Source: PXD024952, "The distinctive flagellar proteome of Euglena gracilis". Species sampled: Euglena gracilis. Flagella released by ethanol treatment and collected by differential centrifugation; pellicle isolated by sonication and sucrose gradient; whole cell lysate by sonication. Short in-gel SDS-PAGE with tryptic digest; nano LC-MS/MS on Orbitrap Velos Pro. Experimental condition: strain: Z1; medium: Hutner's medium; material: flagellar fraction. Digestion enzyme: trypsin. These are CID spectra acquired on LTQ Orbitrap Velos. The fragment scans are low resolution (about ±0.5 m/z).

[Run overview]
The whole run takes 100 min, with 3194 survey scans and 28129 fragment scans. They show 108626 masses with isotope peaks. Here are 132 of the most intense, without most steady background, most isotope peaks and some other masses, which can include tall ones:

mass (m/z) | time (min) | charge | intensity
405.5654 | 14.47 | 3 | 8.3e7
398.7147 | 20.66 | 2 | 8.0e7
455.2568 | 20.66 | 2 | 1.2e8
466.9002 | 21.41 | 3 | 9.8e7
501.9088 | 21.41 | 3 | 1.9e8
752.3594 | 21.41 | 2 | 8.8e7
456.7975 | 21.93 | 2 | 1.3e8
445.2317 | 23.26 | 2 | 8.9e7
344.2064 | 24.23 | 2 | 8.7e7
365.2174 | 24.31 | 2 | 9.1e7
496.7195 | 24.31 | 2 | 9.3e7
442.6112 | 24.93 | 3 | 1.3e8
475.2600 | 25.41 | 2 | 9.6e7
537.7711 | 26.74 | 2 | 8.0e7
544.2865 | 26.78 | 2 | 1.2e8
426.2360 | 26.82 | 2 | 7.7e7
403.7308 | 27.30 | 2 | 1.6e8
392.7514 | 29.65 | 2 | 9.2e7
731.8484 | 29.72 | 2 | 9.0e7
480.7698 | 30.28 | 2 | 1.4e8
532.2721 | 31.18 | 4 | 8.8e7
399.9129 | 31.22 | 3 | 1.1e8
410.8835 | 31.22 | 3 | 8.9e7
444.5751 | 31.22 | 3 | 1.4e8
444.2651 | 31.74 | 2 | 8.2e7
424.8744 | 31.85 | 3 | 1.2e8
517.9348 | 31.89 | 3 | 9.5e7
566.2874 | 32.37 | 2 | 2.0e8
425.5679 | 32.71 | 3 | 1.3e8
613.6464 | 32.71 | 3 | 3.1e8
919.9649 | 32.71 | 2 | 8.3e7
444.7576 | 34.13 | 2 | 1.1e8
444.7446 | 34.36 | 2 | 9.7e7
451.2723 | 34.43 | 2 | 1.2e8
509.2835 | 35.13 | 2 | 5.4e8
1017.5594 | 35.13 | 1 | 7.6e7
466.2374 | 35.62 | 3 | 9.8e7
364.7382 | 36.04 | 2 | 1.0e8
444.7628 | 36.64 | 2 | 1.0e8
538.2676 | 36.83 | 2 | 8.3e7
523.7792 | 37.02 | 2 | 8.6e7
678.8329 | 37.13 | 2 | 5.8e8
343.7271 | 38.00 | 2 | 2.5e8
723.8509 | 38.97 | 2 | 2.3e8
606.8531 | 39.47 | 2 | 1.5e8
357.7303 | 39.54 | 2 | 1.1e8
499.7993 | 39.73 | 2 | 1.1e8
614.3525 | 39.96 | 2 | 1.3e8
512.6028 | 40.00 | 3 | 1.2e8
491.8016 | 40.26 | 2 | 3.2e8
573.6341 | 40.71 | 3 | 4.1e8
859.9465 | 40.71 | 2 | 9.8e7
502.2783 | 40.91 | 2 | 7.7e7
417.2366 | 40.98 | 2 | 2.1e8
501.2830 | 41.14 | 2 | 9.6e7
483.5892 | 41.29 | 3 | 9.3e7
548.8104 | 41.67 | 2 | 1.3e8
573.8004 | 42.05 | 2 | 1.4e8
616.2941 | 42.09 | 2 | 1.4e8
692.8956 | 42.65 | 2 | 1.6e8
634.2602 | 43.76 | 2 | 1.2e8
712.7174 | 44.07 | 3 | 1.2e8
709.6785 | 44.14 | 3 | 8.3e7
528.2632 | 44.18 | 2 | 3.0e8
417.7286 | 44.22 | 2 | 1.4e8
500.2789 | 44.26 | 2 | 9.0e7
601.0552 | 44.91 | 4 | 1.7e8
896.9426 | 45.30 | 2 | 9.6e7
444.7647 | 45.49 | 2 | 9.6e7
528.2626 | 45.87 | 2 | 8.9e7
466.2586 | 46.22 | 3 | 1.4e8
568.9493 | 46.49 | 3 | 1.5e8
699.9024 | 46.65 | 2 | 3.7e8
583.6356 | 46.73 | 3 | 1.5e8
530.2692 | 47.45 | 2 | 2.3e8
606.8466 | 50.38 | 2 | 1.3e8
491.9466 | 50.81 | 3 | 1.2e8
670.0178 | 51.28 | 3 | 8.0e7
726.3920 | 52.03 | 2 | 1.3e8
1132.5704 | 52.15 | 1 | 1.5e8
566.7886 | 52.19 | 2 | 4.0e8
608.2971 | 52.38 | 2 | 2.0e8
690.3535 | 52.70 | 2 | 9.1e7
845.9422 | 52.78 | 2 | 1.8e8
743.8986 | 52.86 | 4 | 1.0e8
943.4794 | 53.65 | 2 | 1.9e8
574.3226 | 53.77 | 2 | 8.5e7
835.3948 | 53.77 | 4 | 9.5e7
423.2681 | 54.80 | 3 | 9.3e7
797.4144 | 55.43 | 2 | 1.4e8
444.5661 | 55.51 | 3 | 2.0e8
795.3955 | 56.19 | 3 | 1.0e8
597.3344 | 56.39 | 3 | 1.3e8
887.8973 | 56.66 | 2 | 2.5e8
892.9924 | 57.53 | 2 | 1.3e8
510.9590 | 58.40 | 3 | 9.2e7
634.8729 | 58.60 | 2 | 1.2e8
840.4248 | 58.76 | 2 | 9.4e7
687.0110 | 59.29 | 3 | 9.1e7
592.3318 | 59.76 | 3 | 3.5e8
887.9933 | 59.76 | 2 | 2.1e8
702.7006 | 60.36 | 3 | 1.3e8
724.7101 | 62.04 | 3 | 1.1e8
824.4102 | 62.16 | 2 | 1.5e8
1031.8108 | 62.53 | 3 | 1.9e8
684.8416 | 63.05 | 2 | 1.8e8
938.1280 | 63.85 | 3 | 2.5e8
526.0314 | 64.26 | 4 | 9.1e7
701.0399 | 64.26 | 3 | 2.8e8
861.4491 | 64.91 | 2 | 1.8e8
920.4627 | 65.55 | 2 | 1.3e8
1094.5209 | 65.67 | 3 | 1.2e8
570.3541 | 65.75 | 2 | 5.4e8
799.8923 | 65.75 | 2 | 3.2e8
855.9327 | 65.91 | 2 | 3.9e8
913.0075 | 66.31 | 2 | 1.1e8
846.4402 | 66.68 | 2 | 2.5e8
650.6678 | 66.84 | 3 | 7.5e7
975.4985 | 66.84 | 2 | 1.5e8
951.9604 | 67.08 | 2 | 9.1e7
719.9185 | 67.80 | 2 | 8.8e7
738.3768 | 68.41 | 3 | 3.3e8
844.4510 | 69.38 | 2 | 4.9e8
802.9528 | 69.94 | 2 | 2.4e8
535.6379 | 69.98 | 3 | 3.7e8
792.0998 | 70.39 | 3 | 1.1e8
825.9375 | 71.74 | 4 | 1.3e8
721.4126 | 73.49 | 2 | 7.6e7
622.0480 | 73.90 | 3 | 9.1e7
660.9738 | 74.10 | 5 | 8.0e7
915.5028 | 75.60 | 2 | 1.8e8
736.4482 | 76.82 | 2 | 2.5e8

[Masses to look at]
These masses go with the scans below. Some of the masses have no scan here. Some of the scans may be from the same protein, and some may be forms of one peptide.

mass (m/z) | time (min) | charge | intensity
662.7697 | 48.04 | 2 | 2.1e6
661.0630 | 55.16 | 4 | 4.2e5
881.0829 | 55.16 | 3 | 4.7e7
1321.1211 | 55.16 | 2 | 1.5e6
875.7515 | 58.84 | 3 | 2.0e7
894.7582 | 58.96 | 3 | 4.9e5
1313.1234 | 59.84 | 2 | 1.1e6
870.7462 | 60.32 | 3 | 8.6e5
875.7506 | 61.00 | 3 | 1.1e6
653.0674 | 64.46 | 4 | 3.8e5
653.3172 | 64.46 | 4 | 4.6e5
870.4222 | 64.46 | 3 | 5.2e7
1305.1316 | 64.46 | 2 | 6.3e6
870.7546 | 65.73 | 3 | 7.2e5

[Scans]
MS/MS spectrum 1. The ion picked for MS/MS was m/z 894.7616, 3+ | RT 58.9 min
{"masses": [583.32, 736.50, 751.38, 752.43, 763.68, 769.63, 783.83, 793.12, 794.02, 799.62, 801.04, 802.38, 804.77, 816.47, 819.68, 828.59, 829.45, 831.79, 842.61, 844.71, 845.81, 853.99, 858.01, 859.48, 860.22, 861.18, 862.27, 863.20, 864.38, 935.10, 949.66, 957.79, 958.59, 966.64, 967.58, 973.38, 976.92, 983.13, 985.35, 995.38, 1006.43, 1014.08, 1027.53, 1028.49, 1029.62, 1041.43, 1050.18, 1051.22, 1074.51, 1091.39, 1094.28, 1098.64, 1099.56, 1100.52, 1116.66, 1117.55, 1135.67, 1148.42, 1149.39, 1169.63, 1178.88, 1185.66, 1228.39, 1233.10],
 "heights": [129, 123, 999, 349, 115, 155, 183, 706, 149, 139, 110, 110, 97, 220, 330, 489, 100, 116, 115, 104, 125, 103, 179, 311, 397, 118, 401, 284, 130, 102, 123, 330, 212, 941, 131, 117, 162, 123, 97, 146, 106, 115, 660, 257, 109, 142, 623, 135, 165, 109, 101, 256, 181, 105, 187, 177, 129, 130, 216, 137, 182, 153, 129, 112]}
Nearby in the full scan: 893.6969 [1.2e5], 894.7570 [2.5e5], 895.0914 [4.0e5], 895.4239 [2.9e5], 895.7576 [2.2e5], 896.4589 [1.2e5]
Peak assignments: y5 (583.32) | y7 (751.38) | y9 (1027.53) | y10 (1098.64) | y11 (1169.63) | b10 (1185.66) | b14 2+ (793.12) | b15 2+ (828.59) | b17 2+ (966.64) | b20 2+ (1094.28) | b22 2+ (1233.10) | b15-H2O 2+ (819.68) | y7 M+1 (752.43) | y9 M+1 (1028.49) | y10 M+1 (1099.56)
ID: AYH[Carbamidomethyl]EQLSVAEITNAAFEPASMM[Oxidation]AK, speculative; AYHE[Carbamidomethyl]QLSVAEITNAAFEPASMM[Oxidation]AK, speculative; AYHEQLSVAE[Carbamidomethyl]ITNAAFEPASM[Oxidation]MAK, speculative; AYHEQLSVAE[Carbamidomethyl]ITNAAFEPASMM[Oxidation]AK, speculative
Source protein: Tubulin alpha chain (TUBA, P33625, Euglena gracilis), if the peptide is right

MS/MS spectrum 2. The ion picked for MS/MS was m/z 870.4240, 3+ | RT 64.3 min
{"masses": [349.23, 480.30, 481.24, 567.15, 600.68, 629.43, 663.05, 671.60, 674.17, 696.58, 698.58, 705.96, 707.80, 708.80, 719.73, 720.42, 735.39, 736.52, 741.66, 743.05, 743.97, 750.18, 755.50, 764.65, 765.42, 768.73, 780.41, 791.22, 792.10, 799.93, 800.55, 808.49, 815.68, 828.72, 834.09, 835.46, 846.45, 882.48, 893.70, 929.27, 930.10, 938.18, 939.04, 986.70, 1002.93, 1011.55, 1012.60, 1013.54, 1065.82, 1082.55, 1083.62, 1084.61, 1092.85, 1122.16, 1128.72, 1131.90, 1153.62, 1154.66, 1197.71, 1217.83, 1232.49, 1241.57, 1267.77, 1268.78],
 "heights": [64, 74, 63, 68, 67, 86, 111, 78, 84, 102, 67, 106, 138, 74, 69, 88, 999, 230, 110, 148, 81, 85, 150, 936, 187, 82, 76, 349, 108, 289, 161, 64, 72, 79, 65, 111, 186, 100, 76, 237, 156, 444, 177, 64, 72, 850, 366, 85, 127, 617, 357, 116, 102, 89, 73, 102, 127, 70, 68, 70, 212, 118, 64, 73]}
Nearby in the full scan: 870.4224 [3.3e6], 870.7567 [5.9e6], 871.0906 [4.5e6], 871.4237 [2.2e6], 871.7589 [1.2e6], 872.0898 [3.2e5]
Peak assignments: y3 (349.23) | y4 (480.30) | y7 (735.39) | y9 (1011.55) | y10 (1082.55) | y11 (1153.62) | y14 2+ (741.66) | b5 (629.43) | b10 (1128.72) | b11 (1241.57) | b14 2+ (764.65) | b15 2+ (799.93) | b17 2+ (938.18) | b18 2+ (986.70) | b20 2+ (1065.82) | b23 2+ (1232.49) | y8-H2O (846.45) | b12-H2O 2+ (663.05) | b14-H2O 2+ (755.50) | b15-H2O 2+ (791.22) | b21-H2O 2+ (1122.16) | y7 M+1 (736.52) | y9 M+1 (1012.60) | y10 M+1 (1083.62) | y11 M+1 (1154.66)
ID: AYHEQLSVAEITNAAFEPASMMAK, firm
Source protein: Tubulin alpha chain (TUBA, P33625, Euglena gracilis)

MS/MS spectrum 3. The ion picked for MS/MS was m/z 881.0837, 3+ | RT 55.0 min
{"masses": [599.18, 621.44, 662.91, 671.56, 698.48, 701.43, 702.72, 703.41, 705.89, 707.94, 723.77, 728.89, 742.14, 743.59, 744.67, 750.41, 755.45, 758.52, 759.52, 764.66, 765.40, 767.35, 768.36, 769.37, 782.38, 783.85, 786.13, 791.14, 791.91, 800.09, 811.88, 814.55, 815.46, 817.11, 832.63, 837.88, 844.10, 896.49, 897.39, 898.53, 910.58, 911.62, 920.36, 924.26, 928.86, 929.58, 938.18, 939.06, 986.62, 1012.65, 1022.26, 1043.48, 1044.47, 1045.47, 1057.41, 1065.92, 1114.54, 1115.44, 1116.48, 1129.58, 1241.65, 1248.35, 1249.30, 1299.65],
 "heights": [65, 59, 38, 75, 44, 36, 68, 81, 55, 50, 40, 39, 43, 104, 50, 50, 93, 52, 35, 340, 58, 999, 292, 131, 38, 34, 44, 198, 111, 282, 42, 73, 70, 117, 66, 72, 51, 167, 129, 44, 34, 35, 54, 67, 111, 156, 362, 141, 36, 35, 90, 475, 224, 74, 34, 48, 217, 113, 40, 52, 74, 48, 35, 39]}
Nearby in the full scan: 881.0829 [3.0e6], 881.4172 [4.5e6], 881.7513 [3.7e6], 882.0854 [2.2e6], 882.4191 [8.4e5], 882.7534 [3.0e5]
Compared with scan 2, this peptide measures about 31.98 Da heavier. Shared peaks include scan 2's b11, b14 2+, b15 2+, b17 2+ and b18 2+. Moved by the same mass: that scan's y7 to 767.35, y9 to 1043.48, y10 to 1114.54.
Peak assignments: y7 (767.35) | y8 (896.49) | y9 (1043.48) | y10 (1114.54) | y12 (1299.65) | b11 (1241.65) | b13 2+ (728.89) | b14 2+ (764.66) | b15 2+ (800.09) | b17 2+ (938.18) | b18 2+ (986.62) | b19 2+ (1022.26) | b14-H2O 2+ (755.45) | b15-H2O 2+ (791.14) | y7 M+1 (768.36) | y9 M+1 (1044.47) | y10 M+1 (1115.44)
ID: AYHEQLSVAEITNAAFEPASM[Oxidation]M[Oxidation]AK, firm
Source protein: Tubulin alpha chain (TUBA, P33625, Euglena gracilis)

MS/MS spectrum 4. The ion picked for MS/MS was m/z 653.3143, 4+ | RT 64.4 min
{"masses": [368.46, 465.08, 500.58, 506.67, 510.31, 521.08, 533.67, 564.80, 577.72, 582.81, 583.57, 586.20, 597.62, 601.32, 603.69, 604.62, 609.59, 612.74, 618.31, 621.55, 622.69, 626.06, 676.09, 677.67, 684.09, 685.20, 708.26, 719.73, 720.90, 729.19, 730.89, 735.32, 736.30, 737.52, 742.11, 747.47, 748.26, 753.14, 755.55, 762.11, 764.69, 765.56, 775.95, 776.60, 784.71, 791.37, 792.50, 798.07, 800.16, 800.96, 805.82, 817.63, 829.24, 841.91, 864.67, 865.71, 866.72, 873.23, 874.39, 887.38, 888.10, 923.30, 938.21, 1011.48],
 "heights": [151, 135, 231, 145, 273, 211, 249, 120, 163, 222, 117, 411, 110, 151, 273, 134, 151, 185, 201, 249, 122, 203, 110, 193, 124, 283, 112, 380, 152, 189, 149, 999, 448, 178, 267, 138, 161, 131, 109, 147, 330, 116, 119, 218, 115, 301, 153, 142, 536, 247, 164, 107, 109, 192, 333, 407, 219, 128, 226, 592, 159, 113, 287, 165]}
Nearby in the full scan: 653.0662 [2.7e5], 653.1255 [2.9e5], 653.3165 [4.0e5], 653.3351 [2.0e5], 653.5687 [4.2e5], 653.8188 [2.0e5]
Relative to scan 2, the neutral mass is about 0.98 Da heavier. The peaks in common include that scan's b14 2+, b15 2+, y7 and y9.
Peak assignments: y7 (735.32) | y9 (1011.48) | y13 2+ (685.20) | y16 2+ (841.91) | b7 (829.24) | b10 2+ (564.80) | b14 2+ (764.69) | b15 2+ (800.16) | b15-H2O 2+ (791.37) | y7 M+1 (736.30)
ID: AYHEQLSVAEITN[Deamidated]AAFEPASMMAK, fair; AYHEQLSVAEITNAAFEPASMMAK selected as M+1, speculative
Source protein: Tubulin alpha chain (TUBA, P33625, Euglena gracilis), if the peptide is right

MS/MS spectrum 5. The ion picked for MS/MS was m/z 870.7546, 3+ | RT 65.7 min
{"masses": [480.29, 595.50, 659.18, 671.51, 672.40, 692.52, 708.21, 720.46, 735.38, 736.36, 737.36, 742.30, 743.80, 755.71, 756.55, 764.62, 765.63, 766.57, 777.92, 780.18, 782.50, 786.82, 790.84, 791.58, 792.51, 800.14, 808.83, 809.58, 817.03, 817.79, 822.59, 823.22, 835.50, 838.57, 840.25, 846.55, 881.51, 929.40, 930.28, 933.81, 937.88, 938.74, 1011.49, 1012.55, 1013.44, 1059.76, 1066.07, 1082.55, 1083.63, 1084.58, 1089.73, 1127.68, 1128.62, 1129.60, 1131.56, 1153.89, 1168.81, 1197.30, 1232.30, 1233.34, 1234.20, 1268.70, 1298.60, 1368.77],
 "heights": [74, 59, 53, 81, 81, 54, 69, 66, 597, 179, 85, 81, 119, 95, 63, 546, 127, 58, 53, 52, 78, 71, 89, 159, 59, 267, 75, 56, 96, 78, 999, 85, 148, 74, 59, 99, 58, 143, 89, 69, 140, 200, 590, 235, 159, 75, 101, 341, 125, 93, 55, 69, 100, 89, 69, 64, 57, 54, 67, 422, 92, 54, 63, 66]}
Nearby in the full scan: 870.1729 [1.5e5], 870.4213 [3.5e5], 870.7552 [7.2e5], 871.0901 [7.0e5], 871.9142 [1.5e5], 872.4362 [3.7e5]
Peak assignments: y4 (480.29) | y7 (735.38) | y9 (1011.49) | y10 (1082.55) | y13 (1368.77) | b6 (742.30) | b10 (1128.62) | b14 2+ (764.62) | b15 2+ (800.14) | b17 2+ (937.88) | b23 2+ (1232.30) | b15-H2O 2+ (790.84) | y7 M+1 (736.36) | y9 M+1 (1012.55) | y10 M+1 (1083.63) | b10 M+1 (1129.60)
ID: AYHEQLSVAEITNAAFEPASMMAK selected as M+1, speculative; AYHEQ[Deamidated]LSVAEITNAAFEPASMMAK, speculative; AYHEQLSVAEITN[Deamidated]AAFEPASMMAK, speculative
Source protein: Tubulin alpha chain (TUBA, P33625, Euglena gracilis), if the peptide is right

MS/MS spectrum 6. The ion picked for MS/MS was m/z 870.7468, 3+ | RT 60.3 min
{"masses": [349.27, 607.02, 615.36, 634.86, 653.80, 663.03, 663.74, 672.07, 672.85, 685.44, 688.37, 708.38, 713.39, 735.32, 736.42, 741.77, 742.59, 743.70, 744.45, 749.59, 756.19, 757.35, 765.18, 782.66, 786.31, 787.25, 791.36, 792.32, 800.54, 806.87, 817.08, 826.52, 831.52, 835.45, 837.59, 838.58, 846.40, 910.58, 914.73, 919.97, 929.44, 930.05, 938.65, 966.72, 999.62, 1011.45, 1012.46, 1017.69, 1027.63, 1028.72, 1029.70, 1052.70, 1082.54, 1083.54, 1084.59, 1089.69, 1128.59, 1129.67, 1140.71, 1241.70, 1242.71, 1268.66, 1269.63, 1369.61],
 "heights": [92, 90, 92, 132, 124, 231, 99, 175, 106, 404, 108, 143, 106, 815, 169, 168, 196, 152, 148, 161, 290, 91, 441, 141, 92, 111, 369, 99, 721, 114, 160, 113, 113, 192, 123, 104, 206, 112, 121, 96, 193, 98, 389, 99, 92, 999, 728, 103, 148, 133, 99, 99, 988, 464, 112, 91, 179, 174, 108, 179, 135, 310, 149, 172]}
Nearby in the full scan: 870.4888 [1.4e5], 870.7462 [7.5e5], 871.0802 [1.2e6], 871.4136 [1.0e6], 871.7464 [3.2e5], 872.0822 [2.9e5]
Against scan 2, this peptide measures about 0.97 Da heavier. Recurring here: scan 2's b10, b11, b17 2+, y3, y7, y9, y10 and y14 2+.
Peak assignments: y3 (349.27) | y7 (735.32) | y9 (1011.45) | y10 (1082.54) | y12 (1268.66) | y12 2+ (634.86) | y13 (1369.61) | y13 2+ (685.44) | y14 2+ (741.77) | y15 2+ (806.87) | b9 (999.62) | b10 (1128.59) | b11 (1241.70) | b12 2+ (672.07) | b14 2+ (765.18) | b15 2+ (800.54) | b17 2+ (938.65) | y8-H2O (846.40) | b8-H2O (910.58) | b12-H2O 2+ (663.03) | b15-H2O 2+ (791.36) | b17-H2O 2+ (929.44) | y7 M+1 (736.42) | y9 M+1 (1012.46) | y10 M+1 (1083.54) | b11 M+1 (1242.71) | y12 M+1 (1269.63)
ID: AYHEQLSVAEITN[Deamidated]AAFEPASMMAK, good
Source protein: Tubulin alpha chain (TUBA, P33625, Euglena gracilis)

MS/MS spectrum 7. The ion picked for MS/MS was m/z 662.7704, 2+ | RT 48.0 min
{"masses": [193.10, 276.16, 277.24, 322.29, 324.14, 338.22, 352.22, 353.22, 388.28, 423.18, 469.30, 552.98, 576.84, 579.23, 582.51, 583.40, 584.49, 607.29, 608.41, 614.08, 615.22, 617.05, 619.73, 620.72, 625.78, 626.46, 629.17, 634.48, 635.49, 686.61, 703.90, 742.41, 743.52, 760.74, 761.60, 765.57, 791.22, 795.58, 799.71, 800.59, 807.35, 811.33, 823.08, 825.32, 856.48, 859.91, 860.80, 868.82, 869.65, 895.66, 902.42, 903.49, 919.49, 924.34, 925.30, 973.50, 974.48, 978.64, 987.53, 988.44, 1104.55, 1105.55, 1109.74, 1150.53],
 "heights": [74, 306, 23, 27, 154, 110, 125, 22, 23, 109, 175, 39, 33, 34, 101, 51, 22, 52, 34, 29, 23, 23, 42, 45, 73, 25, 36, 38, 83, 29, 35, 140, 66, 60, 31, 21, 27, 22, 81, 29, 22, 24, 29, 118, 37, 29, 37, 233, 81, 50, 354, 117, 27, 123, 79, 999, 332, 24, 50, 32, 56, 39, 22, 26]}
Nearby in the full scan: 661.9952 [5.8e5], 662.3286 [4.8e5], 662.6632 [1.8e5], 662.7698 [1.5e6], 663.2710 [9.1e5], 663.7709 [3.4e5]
Peak assignments: none made
ID: unknown

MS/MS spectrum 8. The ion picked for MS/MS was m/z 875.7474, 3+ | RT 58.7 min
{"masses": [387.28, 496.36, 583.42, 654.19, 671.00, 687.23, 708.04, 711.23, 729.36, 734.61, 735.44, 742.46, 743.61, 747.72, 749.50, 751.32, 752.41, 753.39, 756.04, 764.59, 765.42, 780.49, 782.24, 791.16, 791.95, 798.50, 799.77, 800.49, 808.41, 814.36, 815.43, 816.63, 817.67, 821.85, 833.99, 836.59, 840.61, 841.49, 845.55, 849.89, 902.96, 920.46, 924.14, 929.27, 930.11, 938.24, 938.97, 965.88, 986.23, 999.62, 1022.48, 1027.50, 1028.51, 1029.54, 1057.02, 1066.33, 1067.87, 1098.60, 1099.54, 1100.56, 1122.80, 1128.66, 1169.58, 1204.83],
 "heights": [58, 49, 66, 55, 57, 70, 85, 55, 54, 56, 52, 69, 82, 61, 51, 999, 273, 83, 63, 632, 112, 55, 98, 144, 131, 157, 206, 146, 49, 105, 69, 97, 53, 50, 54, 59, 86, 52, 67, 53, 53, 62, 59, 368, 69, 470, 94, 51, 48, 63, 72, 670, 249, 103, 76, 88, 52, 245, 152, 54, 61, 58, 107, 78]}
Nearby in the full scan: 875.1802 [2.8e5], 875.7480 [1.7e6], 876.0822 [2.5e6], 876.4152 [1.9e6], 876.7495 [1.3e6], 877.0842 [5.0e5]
Relative to scan 3, this peptide measures about 16.01 Da lighter. Shared peaks include scan 3's b14 2+, b15 2+ and b17 2+. Moved by the same mass: that scan's y7 to 751.32, y9 to 1027.50, y10 to 1098.60.
Peak assignments: y4 (496.36) | y5 (583.42) | y6 (654.19) | y7 (751.32) | y9 (1027.50) | y10 (1098.60) | y11 (1169.58) | y14 2+ (749.50) | y15 2+ (814.36) | b6 (742.46) | b9 (999.62) | b10 (1128.66) | b14 2+ (764.59) | b15 2+ (799.77) | b17 2+ (938.24) | b22 2+ (1204.83) | y16-H2O 2+ (840.61) | b15-H2O 2+ (791.16) | b17-H2O 2+ (929.27) | y7 M+1 (752.41) | y9 M+1 (1028.51) | y10 M+1 (1099.54)
ID: AYHEQLSVAEITNAAFEPASMM[Oxidation]AK, tentative; AYHEQLSVAEITNAAFEPASM[Oxidation]MAK, tentative
Source protein: Tubulin alpha chain (TUBA, P33625, Euglena gracilis)

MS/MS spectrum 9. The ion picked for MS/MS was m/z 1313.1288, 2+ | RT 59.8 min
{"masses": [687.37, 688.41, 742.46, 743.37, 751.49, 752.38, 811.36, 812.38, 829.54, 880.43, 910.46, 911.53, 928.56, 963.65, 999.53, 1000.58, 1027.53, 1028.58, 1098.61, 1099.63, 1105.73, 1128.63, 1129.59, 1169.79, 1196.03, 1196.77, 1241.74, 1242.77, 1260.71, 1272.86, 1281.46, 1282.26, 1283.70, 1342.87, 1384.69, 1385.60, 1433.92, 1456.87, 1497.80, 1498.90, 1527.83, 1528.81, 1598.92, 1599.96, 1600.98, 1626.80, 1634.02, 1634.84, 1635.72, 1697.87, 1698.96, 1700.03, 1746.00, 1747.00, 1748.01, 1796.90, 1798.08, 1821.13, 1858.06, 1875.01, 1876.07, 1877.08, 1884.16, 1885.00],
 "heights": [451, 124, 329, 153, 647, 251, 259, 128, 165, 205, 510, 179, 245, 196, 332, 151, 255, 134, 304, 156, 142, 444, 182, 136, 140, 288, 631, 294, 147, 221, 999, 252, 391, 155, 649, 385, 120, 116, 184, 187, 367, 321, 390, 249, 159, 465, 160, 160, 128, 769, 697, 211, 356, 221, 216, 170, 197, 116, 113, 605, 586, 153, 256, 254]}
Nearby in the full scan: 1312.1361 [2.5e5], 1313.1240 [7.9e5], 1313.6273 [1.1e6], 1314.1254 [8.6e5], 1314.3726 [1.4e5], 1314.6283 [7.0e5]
Peak assignments: y7 (751.49) | y8 (880.43) | y9 (1027.53) | y10 (1098.61) | y12 (1283.70) | y13 (1384.69) | y14 (1497.80) | y15 (1626.80) | y16 (1697.87) | y17 (1796.90) | b6 (742.46) | b7 (829.54) | b8 (928.56) | b9 (999.53) | b10 (1128.63) | b11 (1241.74) | b12 (1342.87) | b13 (1456.87) | b14 (1527.83) | b15 (1598.92) | b16 (1746.00) | b17 (1875.01) | b8-H2O (910.46) | b17-NH3 (1858.06) | b6 M+1 (743.37) | y7 M+1 (752.38) | b9 M+1 (1000.58) | y9 M+1 (1028.58) | y10 M+1 (1099.63) | b10 M+1 (1129.59) | b11 M+1 (1242.77) | y13 M+1 (1385.60) | y14 M+1 (1498.90) | b14 M+1 (1528.81) | b15 M+1 (1599.96) | y16 M+1 (1698.96) | b16 M+1 (1747.00) | y17 M+1 (1798.08) | b17 M+1 (1876.07)
ID: AYHEQLSVAEITNAAFEPASMM[Oxidation]AK, tentative; AYHEQLSVAEITNAAFEPASM[Oxidation]MAK, tentative
Source protein: Tubulin alpha chain (TUBA, P33625, Euglena gracilis)

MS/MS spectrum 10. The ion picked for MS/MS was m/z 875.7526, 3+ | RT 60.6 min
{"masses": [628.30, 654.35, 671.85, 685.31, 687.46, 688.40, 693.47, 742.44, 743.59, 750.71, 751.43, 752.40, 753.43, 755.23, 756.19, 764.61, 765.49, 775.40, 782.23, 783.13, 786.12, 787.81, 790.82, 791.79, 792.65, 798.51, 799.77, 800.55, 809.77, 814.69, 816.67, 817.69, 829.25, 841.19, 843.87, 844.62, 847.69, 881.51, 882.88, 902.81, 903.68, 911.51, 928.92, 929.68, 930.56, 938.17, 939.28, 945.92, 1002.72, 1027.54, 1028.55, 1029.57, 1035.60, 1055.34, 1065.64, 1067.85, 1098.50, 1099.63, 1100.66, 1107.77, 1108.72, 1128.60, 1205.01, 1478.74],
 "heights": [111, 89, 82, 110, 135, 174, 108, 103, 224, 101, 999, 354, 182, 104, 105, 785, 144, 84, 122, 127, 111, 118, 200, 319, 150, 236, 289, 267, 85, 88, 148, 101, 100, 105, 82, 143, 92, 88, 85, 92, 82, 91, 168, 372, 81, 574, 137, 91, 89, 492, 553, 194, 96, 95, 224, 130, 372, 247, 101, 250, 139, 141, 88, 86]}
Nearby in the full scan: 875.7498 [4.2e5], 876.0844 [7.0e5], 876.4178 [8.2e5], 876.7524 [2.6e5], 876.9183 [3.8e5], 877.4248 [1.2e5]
Peak assignments: y6 (654.35) | y7 (751.43) | y9 (1027.54) | y10 (1098.50) | b6 (742.44) | b10 (1128.60) | b12 2+ (671.85) | b14 2+ (764.61) | b17 2+ (938.17) | b20 2+ (1065.64) | b22 2+ (1205.01) | b8-NH3 (911.51) | y7 M+1 (752.40) | y10 M+1 (1099.63)
ID: AYHEQLSVAEITNAAFEPASMM[Oxidation]AK, tentative; AYHEQLSVAEITNAAFEPASM[Oxidation]MAK, tentative
Source protein: Tubulin alpha chain (TUBA, P33625, Euglena gracilis)

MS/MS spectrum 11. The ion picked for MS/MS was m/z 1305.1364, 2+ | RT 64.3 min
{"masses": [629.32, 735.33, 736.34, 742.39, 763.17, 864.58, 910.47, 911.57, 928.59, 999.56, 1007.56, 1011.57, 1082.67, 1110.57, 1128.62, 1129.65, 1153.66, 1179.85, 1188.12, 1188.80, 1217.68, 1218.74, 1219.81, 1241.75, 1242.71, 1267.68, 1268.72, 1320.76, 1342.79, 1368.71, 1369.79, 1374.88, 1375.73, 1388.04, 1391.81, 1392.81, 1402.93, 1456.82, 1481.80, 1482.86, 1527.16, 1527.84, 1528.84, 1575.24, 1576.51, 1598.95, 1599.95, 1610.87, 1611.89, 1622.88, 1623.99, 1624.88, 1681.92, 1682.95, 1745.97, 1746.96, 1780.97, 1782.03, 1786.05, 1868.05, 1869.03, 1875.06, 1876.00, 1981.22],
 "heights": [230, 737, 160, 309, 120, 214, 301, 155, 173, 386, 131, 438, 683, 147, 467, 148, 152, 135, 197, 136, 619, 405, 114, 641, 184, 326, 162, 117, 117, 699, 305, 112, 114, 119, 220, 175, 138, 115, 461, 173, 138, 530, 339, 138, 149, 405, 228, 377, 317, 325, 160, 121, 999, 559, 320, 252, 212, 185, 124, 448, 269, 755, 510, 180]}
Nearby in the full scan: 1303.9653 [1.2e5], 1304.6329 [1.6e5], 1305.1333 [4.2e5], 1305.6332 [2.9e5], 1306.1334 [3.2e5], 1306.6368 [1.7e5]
The same neutral mass as scan 2, at another charge and at about the same time. Recurring here: that scan's b5, b10, b11, y7, y9, y10 and y11.
Peak assignments: y7 (735.33) | y8 (864.58) | y9 (1011.57) | y10 (1082.67) | y11 (1153.66) | y12 (1267.68) | y13 (1368.71) | y14 (1481.80) | y15 (1610.87) | y16 (1681.92) | y17 (1780.97) | y18 (1868.05) | y19 (1981.22) | b5 (629.32) | b6 (742.39) | b8 (928.59) | b9 (999.56) | b10 (1128.62) | b11 (1241.75) | b12 (1342.79) | b13 (1456.82) | b14 (1527.84) | b15 (1598.95) | b16 (1745.97) | b17 (1875.06) | b8-H2O (910.47) | b10-H2O (1110.57) | y7 M+1 (736.34) | b10 M+1 (1129.65) | b11 M+1 (1242.71) | y12 M+1 (1268.72) | y13 M+1 (1369.79) | y14 M+1 (1482.86) | b14 M+1 (1528.84) | b15 M+1 (1599.95) | y15 M+1 (1611.89) | y16 M+1 (1682.95) | b16 M+1 (1746.96) | y17 M+1 (1782.03) | y18 M+1 (1869.03) | b17 M+1 (1876.00)
ID: AYHEQLSVAEITNAAFEPASMMAK, good
Source protein: Tubulin alpha chain (TUBA, P33625, Euglena gracilis)

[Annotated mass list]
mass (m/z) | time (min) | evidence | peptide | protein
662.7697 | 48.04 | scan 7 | unknown | -
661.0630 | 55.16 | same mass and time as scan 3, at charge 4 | AYHEQLSVAEITNAAFEPASM[Oxidation]M[Oxidation]AK | TUBA
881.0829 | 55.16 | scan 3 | AYHEQLSVAEITNAAFEPASM[Oxidation]M[Oxidation]AK | TUBA
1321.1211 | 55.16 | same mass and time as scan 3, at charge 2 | AYHEQLSVAEITNAAFEPASM[Oxidation]M[Oxidation]AK | TUBA
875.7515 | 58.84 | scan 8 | AYHEQLSVAEITNAAFEPASMM[Oxidation]AK (site uncertain) | TUBA
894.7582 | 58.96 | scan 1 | AYH[Carbamidomethyl]EQLSVAEITNAAFEPASMM[Oxidation]AK (only a guess) | TUBA, if the peptide is right
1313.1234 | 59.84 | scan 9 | AYHEQLSVAEITNAAFEPASMM[Oxidation]AK (site uncertain) | TUBA
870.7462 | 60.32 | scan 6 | AYHEQLSVAEITN[Deamidated]AAFEPASMMAK | TUBA
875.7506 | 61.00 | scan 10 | AYHEQLSVAEITNAAFEPASMM[Oxidation]AK (site uncertain) | TUBA
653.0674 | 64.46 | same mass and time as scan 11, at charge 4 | AYHEQLSVAEITNAAFEPASMMAK | TUBA
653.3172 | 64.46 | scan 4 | AYHEQLSVAEITN[Deamidated]AAFEPASMMAK (uncertain) | TUBA, if the peptide is right
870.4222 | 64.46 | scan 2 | AYHEQLSVAEITNAAFEPASMMAK | TUBA
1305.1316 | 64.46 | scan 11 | AYHEQLSVAEITNAAFEPASMMAK | TUBA
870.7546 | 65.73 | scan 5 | AYHEQLSVAEITNAAFEPASMMAK selected as M+1 (only a guess) | TUBA, if the peptide is right